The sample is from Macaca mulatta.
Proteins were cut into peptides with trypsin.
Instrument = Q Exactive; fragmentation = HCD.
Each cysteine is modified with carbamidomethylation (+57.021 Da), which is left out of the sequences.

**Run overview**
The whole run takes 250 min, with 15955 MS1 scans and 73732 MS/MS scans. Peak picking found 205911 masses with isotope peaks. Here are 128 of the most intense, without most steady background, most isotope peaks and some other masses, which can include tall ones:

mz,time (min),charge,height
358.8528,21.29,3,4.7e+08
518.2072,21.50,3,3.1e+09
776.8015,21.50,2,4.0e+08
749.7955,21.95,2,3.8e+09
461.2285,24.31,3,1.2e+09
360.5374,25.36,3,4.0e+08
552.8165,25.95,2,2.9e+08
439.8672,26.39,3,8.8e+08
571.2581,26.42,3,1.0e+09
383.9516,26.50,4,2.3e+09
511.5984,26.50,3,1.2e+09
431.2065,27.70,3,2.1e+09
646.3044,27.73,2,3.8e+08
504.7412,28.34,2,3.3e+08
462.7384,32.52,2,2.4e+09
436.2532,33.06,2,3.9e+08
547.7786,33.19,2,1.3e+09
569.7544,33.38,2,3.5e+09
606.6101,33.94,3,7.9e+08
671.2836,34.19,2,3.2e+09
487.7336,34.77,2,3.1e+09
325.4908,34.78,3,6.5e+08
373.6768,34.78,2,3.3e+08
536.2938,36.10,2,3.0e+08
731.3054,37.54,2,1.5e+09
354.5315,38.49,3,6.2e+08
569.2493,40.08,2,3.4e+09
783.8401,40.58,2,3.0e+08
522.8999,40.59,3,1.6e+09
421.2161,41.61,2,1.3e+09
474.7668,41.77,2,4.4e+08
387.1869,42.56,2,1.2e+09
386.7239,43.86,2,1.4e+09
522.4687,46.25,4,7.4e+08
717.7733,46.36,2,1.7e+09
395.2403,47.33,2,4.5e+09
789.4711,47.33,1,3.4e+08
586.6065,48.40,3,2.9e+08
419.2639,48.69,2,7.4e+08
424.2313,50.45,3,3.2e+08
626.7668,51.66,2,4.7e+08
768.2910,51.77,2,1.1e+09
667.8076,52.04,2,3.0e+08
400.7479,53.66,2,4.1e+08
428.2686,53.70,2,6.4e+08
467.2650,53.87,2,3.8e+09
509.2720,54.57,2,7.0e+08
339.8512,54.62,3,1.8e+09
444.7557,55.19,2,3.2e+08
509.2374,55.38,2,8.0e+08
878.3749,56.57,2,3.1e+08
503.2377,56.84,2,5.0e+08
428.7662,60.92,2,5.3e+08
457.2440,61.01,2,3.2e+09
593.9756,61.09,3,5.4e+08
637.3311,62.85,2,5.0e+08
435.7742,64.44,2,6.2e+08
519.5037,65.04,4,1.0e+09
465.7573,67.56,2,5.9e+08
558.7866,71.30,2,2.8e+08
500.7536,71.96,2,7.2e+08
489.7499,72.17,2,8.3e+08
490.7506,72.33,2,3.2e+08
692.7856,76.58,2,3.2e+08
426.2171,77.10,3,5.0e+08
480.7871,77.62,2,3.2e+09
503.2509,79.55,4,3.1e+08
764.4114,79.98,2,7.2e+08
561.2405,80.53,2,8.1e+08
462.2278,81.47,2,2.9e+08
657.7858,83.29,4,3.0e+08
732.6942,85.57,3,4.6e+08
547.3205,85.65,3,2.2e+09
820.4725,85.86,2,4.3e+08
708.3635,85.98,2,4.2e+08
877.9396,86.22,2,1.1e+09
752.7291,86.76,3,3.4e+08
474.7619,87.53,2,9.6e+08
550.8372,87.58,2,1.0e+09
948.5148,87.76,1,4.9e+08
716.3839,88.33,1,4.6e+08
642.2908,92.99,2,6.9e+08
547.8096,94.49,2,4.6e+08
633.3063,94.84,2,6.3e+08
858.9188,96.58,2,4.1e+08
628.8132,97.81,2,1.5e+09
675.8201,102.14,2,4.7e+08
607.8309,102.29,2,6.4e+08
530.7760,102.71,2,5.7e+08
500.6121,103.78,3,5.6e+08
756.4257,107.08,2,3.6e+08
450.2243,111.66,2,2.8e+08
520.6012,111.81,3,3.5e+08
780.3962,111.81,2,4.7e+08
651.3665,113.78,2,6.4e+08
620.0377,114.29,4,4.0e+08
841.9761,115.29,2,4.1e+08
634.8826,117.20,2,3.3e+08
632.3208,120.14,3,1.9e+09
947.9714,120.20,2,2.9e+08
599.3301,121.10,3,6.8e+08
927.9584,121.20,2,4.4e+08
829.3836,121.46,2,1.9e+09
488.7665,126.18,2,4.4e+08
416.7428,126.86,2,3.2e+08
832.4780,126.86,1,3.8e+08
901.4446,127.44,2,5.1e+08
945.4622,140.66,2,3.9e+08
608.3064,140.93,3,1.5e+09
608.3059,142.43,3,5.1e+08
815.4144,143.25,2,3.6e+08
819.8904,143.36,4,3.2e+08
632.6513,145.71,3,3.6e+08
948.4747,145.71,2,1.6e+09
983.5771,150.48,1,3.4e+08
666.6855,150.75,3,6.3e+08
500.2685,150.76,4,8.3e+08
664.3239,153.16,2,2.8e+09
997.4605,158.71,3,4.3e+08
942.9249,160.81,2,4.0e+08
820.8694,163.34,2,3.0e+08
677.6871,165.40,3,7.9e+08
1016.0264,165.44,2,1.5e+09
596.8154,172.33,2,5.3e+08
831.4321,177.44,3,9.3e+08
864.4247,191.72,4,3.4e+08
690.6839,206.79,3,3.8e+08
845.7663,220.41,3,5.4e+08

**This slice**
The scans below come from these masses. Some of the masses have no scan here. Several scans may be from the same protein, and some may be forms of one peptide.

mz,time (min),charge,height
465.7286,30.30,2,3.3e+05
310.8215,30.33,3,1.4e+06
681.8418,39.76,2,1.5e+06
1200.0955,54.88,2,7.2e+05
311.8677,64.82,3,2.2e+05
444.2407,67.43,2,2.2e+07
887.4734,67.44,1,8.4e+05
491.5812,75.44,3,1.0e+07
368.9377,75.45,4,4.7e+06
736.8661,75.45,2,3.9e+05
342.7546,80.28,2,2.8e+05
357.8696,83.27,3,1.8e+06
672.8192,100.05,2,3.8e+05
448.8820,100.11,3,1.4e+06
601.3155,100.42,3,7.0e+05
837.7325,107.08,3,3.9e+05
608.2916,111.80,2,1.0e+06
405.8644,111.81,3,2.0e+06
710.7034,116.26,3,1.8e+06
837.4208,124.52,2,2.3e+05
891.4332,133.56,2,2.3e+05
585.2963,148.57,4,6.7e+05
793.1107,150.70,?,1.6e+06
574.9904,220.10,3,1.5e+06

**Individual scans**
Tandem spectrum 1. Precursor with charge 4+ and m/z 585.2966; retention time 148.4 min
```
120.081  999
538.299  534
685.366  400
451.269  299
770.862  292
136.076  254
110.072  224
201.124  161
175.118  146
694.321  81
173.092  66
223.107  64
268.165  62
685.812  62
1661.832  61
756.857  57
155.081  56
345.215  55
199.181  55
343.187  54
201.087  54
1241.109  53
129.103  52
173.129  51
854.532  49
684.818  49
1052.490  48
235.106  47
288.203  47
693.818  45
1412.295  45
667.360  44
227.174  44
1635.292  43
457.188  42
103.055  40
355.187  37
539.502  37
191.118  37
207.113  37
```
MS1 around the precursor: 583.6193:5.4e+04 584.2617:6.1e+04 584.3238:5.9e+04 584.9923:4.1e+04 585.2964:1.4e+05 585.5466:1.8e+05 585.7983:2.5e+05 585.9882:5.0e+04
Interpretation: SLLHGDFHTFSSGPGLFSYIR 0.90
From: Amino acid transporter heavy chain SLC3A2 (EGK_06090, G7NCR8)
Ions assigned: 110.07: immonium H, 120.08: immonium F, 136.08: immonium Y, 155.08: int. GP, 173.13: a2+, 175.12: y1+, 199.18: int. LL-CO, 201.12: b2+, 207.11: int. FS-CO, 227.17: int. LL, 235.11: int. FS, 268.17: int. PGL, 288.20: y2+, 343.19: y5++, 451.27: b4+, 538.30: y4+, 667.36: y5-H2O+, 684.82: b13-H2O++, 685.37: y5+, 693.82: b13++, 770.86: b15++

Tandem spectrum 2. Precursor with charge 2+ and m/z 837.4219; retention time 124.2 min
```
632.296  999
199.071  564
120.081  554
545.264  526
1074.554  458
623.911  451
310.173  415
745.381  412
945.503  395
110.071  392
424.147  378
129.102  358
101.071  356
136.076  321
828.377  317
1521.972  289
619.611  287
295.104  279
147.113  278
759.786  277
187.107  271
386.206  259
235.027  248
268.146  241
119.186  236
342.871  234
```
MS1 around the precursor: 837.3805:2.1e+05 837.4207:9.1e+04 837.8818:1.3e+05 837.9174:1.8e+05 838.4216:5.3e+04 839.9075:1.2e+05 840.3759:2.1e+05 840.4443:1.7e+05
Interpretation: SVN(deam)GQIESLISPDGTR 0.85
From: Collagen alpha-1(III) chain preproprotein (COL3A1, H9YUF2)
Ions assigned: 101.07: immonium Q, 187.11: b2+, 545.26: y5+, 632.30: y6+, 745.38: y7+, 945.50: y9+, 1074.55: y10+

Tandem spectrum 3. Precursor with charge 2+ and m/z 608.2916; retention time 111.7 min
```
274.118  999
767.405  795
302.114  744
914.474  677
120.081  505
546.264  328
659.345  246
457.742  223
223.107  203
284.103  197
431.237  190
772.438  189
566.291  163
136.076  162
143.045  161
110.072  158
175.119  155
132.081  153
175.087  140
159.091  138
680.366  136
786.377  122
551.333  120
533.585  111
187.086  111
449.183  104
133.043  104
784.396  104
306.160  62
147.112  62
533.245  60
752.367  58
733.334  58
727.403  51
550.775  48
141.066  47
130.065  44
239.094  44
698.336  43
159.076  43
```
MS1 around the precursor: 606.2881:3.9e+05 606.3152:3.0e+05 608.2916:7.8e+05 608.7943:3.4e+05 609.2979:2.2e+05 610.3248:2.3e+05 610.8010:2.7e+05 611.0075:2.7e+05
Interpretation: DWFSETFRK 0.99
From: Apolipoprotein C-I, basic form (APOC1B, H9FNA4) (or a close relative)
Ions assigned: 120.08: immonium F, 147.11: y1+, 159.09: immonium W, 274.12: a2+, 284.10: b2-H2O+, 302.11: b2+, 449.18: b3+, 457.74: y7++, 550.78: y8++, 551.33: y4+, 680.37: y5+, 767.41: y6+, 914.47: y7+

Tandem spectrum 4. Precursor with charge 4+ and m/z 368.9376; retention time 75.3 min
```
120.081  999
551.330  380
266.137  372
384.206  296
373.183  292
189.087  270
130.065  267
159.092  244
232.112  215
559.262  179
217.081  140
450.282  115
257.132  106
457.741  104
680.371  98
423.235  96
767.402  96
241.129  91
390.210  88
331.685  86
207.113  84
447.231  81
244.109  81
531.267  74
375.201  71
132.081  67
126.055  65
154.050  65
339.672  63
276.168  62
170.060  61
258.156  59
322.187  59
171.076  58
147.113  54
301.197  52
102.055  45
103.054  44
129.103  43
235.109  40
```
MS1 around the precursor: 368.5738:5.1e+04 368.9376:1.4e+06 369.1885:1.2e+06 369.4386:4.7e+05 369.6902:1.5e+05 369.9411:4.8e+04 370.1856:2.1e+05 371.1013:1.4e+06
Against scan 3, this peptide measures about 257.15 Da heavier. The peaks in common include scan 3's y1+, y4+, y5+, y6+ and y7++. Shifted by that mass: scan 3's b2+ to 559.26 (b4+ here).
Interpretation: TRDWFSETFRK 0.99
From: Apolipoprotein C-I, basic form (APOC1B, H9FNA4) (or a close relative)
Ions assigned: 102.06: immonium E, 120.08: immonium F, 129.10: y1-H2O+, 147.11: y1+, 159.09: immonium W, 189.09: int. SE-CO, 207.11: int. FS-CO, 217.08: int. SE, 235.11: int. FS, 241.13: b2-NH3+, 258.16: b2+, 276.17: y4++, 331.69: y5-H2O++, 373.18: b3+, 375.20: y6-H2O++, 384.21: y6++, 450.28: y3+, 457.74: y7++, 531.27: a4+, 551.33: y4+, 559.26: b4+, 680.37: y5+, 767.40: y6+

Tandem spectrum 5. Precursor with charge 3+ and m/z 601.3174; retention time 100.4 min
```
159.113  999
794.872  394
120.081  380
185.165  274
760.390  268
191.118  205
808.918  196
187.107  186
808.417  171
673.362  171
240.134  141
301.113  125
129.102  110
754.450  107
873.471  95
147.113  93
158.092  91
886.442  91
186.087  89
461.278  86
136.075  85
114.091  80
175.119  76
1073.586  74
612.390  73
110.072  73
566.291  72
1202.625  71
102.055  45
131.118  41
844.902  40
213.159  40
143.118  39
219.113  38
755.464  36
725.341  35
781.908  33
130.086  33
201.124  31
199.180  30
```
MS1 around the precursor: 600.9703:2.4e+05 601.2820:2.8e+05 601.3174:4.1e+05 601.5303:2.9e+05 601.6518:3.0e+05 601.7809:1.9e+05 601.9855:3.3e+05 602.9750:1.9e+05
Against scan 2, the neutral mass is about 128.10 Da heavier. Shared peaks include that scan's b2+. Shifted by that mass: that scan's y5+ to 673.36 (y6+ here), y6+ to 760.39 (y7+ here), y7+ to 873.47 (y8+ here), y9+ to 1073.59 (y10+ here).
Interpretation: SVN(deam)GQIESLISPDGTRK 0.85
From: Collagen alpha-1(III) chain preproprotein (COL3A1, H9YUF2)
Ions assigned: 102.06: immonium E, 129.10: y1-H2O+, 130.09: y1-NH3+, 147.11: y1+, 158.09: int. GQ-CO, 159.11: a2+, 186.09: int. GQ, 187.11: b2+, 201.12: int. SL, 301.11: int. N(deam)GQ, 461.28: y4+, 673.36: y6+, 760.39: y7+, 808.42: y15++, 808.92: y15++ iso1, 873.47: y8+, 1073.59: y10+, 1202.63: y11+

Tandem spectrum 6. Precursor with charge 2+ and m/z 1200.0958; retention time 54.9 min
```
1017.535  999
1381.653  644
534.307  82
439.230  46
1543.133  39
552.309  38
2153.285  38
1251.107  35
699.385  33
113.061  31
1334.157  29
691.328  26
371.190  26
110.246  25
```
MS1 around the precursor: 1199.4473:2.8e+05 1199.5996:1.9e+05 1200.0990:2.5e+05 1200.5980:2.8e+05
Interpretation: unassigned

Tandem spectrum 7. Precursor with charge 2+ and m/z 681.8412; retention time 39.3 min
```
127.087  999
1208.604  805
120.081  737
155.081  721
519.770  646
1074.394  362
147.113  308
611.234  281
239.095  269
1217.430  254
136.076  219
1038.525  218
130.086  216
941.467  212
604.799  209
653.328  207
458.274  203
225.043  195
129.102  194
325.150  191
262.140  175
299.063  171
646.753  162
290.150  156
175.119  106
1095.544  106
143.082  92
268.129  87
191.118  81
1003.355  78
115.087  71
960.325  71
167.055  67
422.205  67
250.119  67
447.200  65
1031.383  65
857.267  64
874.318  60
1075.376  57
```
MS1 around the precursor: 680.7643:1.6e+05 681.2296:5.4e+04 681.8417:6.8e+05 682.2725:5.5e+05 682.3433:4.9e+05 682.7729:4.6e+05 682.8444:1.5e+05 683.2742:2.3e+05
Interpretation: GPP(ox)GPP(ox)GANGAP(ox)GLR 0.75
From: Collagen alpha-1(III) chain preproprotein (COL3A1, H9YUF2), if the peptide is right
Ions assigned: 127.09: a2+, 155.08: b2+, 175.12: y1+, 250.12: b3-H2O+, 268.13: b3+, 325.15: b4+, 422.21: b5+, 458.27: y4+, 519.77: y11++, 604.80: y13++, 653.33: y14++, 941.47: y10+, 1038.53: y11+, 1095.54: y12+, 1208.60: y13+

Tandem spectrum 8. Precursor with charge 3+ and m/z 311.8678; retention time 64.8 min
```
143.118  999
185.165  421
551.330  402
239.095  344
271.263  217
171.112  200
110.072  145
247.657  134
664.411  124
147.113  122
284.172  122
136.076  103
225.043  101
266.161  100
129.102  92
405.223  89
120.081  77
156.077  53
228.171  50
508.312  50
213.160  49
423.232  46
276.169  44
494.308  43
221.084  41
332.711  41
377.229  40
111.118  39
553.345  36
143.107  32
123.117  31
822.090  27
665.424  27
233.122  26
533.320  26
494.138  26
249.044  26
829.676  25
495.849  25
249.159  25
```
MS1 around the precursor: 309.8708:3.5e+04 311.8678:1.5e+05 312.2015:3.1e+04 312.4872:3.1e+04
Interpretation: GLVLGPLHK 0.99
From: Amino acid transporter heavy chain SLC3A2 (EGK_06090, G7NCR8)
Ions assigned: 110.07: immonium H, 129.10: y1-H2O+, 143.12: a2+, 147.11: y1+, 171.11: b2+, 185.17: int. LV-CO, 213.16: int. LV, 247.66: y4++, 266.16: y2-H2O+, 276.17: y5++, 284.17: y2+, 332.71: y6++, 405.22: int. GPLH, 494.31: y4+, 551.33: y5+, 664.41: y6+

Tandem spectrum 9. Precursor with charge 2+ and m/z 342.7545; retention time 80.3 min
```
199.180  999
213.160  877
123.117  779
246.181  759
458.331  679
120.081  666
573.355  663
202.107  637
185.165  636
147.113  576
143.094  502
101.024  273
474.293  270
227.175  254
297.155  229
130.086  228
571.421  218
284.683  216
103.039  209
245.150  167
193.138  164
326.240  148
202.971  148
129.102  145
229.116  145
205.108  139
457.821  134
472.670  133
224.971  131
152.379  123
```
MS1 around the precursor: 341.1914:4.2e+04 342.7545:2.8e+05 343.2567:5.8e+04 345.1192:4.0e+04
Interpretation: no confident match

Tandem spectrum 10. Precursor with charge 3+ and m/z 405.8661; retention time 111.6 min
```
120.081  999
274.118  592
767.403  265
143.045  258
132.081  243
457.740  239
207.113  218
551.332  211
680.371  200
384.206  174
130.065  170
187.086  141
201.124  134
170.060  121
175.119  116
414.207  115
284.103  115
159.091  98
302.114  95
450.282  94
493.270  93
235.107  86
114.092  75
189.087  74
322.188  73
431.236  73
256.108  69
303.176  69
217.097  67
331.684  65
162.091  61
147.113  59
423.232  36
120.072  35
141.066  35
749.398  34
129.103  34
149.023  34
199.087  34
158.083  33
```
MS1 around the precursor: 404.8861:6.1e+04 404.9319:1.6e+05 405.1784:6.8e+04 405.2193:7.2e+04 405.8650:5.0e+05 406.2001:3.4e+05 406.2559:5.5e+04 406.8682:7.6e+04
Same neutral mass as scan 3, in a different charge state and at about the same time. Recurring here: that scan's b2+, y1+, y4+, y5+, y6+ and y7++.
Interpretation: DWFSETFRK 0.99
From: Apolipoprotein C-I, basic form (APOC1B, H9FNA4) (or a close relative)
Ions assigned: 120.08: immonium F, 129.10: y1-H2O+, 147.11: y1+, 159.09: immonium W, 207.11: int. FS-CO, 217.10: int. FS-H2O, 235.11: int. FS, 274.12: a2+, 284.10: b2-H2O+, 302.11: b2+, 331.68: y5-H2O++, 384.21: y6++, 450.28: y3+, 457.74: y7++, 551.33: y4+, 680.37: y5+, 749.40: y6-H2O+, 767.40: y6+

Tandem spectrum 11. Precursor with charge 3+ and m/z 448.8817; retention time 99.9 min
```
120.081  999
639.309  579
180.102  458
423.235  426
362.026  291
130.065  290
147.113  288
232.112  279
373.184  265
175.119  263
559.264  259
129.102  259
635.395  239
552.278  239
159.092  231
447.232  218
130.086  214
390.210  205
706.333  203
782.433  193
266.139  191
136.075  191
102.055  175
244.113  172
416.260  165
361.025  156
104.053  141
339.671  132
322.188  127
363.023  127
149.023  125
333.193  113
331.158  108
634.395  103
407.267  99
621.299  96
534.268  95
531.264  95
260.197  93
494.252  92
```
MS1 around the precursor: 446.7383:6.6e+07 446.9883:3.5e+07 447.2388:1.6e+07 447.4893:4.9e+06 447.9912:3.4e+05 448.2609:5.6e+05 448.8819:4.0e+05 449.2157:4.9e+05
Compared with scan 4, the neutral mass is about 128.10 Da lighter. The peaks in common include scan 4's b3+ and b4+. Moved by the same mass: that scan's y3+ to 322.19 (y2+ here), y4+ to 423.24 (y3+ here), y5+ to 552.28 (y4+ here), y6+ to 639.31 (y5+ here).
Interpretation: TRDWFSETFR 0.99
From: Apolipoprotein C-I, basic form (APOC1B, H9FNA4) (or a close relative)
Ions assigned: 102.06: immonium E, 120.08: immonium F, 159.09: immonium W, 175.12: y1+, 322.19: y2+, 373.18: b3+, 423.24: y3+, 531.26: a4+, 534.27: y4-H2O+, 552.28: y4+, 559.26: b4+, 621.30: y5-H2O+, 639.31: y5+, 706.33: b5+

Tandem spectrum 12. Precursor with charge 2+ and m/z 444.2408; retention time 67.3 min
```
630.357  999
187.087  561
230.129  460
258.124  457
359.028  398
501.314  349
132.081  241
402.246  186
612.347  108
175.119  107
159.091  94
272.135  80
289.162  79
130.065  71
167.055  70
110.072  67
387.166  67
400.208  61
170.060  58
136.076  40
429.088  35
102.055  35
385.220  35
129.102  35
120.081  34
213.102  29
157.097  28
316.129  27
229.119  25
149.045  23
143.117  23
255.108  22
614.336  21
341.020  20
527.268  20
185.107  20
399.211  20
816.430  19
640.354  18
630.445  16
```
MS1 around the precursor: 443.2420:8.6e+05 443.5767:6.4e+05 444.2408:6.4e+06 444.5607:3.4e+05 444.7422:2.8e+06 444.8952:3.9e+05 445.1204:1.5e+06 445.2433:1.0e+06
Interpretation: AWEVINR 0.99
From: Apolipoprotein C-I, basic form (APOC1B, H9FNA4)
Ions assigned: 102.06: immonium E, 159.09: immonium W, 175.12: y1+, 229.12: int. EV, 230.13: a2+, 258.12: b2+, 272.14: y2-NH3+, 289.16: y2+, 316.13: int. WE, 385.22: y3-NH3+, 387.17: b3+, 400.21: y6-NH3++, 402.25: y3+, 501.31: y4+, 612.35: y5-H2O+, 630.36: y5+, 816.43: y6+

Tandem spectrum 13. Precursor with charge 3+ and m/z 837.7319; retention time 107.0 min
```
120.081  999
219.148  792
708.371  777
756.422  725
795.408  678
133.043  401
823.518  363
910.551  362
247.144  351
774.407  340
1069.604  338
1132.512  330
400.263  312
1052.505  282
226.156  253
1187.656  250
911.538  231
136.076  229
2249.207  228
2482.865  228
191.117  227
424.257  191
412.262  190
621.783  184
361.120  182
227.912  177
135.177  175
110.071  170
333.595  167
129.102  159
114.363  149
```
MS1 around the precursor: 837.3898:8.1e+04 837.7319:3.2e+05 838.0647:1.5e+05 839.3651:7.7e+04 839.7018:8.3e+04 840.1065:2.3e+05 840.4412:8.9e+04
Interpretation: VFCNMETGETCISASPLNVPRK isolated at M+1 0.60
From: Collagen alpha-1(III) chain preproprotein (COL3A1, H9YUF2), if the peptide is right
Ions assigned: 120.08: immonium F, 129.10: y1-H2O+, 133.04: immonium C(cam), 219.15: a2+, 247.14: b2+, 400.26: y3+, 412.26: y7++, 424.26: int. PLNV, 823.52: y7+, 910.55: y8+, 1052.51: y19++, 1132.51: y20++

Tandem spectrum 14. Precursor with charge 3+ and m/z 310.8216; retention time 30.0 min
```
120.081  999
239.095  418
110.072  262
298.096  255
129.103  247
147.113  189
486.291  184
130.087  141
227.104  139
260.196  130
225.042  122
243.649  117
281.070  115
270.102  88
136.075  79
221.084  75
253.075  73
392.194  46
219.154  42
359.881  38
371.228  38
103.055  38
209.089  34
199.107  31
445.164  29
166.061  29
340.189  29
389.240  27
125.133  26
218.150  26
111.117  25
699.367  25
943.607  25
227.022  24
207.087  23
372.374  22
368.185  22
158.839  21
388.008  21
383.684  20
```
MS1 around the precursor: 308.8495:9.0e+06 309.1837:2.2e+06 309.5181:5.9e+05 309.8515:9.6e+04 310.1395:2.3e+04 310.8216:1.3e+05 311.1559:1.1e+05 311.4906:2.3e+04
Interpretation: FCHPELK 0.99
From: Collagen alpha-1(III) chain preproprotein (COL3A1, H9YUF2)
Ions assigned: 110.07: immonium H, 120.08: immonium F, 129.10: y1-H2O+, 130.09: y1-NH3+, 147.11: y1+, 199.11: int. PE-CO, 227.10: int. PE, 243.65: y4++, 260.20: y2+, 270.10: int. CH-CO, 298.10: int. CH, 340.19: int. PEL, 371.23: y3-H2O+, 383.68: y6-NH3++, 389.24: y3+, 392.19: y6++, 445.16: b3+, 486.29: y4+

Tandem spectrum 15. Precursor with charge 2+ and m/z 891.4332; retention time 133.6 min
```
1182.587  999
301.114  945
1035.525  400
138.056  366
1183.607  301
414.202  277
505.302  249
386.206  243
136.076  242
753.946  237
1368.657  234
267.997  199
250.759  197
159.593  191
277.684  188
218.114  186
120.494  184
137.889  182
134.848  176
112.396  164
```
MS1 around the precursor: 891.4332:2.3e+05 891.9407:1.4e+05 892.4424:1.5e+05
Interpretation: GENLWFSTQVDSVATK 0.90
From: Amino acid transporter heavy chain SLC3A2 (EGK_06090, G7NCR8)
Ions assigned: 301.11: b3+, 414.20: b4+, 505.30: y5+, 1035.53: y10+, 1182.59: y11+, 1368.66: y12+

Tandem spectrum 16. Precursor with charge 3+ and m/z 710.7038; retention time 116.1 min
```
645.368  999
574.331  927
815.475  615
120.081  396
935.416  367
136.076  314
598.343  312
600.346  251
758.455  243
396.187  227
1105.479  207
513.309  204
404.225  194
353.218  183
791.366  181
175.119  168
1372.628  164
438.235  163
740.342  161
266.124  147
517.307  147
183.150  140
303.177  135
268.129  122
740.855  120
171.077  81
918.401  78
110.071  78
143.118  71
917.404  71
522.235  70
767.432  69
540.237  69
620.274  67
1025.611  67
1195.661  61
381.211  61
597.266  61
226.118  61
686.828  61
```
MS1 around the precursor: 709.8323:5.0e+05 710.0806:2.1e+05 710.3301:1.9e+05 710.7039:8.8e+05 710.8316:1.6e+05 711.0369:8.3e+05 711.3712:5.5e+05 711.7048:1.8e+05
Interpretation: GSP(ox)GPQGPP(ox)GAP(ox)GPLGIAGITGAR 0.65
From: Collagen alpha-1(III) chain preproprotein (COL3A1, H9YUF2), if the peptide is right
Ions assigned: 171.08: int. P(ox)G, 175.12: y1+, 226.12: int. PQ, 268.13: int. P(ox)GP, 303.18: y3+, 381.21: int. P(ox)GPL, 396.19: int. P(ox)GPQ, 404.23: y4+, 438.24: int. P(ox)GPLG, 513.31: y11++, 517.31: y5+, 522.24: b6-H2O+, 540.24: b6+, 574.33: y6+, 597.27: b7+, 598.34: y13++, 645.37: y7+, 758.46: y8+, 767.43: y17++, 815.48: y9+, 917.40: b11-H2O+, 918.40: b11-NH3+, 935.42: b11+, 1025.61: y11+, 1105.48: b13+, 1195.66: y13+, 1372.63: b16+

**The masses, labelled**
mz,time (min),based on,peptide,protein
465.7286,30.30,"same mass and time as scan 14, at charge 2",FCHPELK,COL3A1
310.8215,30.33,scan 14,FCHPELK,COL3A1
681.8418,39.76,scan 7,GPP(ox)GPP(ox)GANGAP(ox)GLR (uncertain),"COL3A1, if the peptide is right"
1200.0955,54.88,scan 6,unassigned,-
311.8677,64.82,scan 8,GLVLGPLHK,Amino acid transporter heavy chain SLC3A2 (G7NCR8)
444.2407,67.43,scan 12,AWEVINR,APOC1B
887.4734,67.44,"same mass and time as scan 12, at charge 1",AWEVINR,APOC1B
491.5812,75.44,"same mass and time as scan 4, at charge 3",TRDWFSETFRK,APOC1B (or a close relative)
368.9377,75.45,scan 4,TRDWFSETFRK,APOC1B (or a close relative)
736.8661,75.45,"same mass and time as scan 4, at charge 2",TRDWFSETFRK,APOC1B (or a close relative)
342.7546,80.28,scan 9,unassigned,-
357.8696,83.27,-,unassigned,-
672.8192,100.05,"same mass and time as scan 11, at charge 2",TRDWFSETFR,APOC1B (or a close relative)
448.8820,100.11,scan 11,TRDWFSETFR,APOC1B (or a close relative)
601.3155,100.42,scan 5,SVN(deam)GQIESLISPDGTRK,COL3A1
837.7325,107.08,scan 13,VFCNMETGETCISASPLNVPRK isolated at M+1 (uncertain),"COL3A1, if the peptide is right"
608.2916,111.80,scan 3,DWFSETFRK,APOC1B (or a close relative)
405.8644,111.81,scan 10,DWFSETFRK,APOC1B (or a close relative)
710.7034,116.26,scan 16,GSP(ox)GPQGPP(ox)GAP(ox)GPLGIAGITGAR (uncertain),"COL3A1, if the peptide is right"
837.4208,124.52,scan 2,SVN(deam)GQIESLISPDGTR,COL3A1
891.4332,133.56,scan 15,GENLWFSTQVDSVATK,Amino acid transporter heavy chain SLC3A2 (G7NCR8)
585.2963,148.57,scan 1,SLLHGDFHTFSSGPGLFSYIR,Amino acid transporter heavy chain SLC3A2 (G7NCR8)
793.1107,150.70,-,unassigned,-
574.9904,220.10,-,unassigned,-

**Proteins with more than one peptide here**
- Scans 1, 8 and 15: 3 peptides of Amino acid transporter heavy chain SLC3A2 (EGK_06090, G7NCR8). These scans cover residues 289-297, 345-360 and 566-586 of its 661 residues.
- Scans 2, 5 and 14: 3 peptides of Collagen alpha-1(III) chain preproprotein (COL3A1, H9YUF2). These scans cover residues 1240-1256 and 1267-1273 of its 1466 residues. Scans 7, 13 and 16 may belong here too.
- Scans 3, 4, 10, 11 and 12: 4 peptides of Apolipoprotein C-I, basic form (APOC1B, H9FNA4). These scans cover residues 48-54 and 64-74 of its 83 residues. 3 of the peptides could also come from a close relative.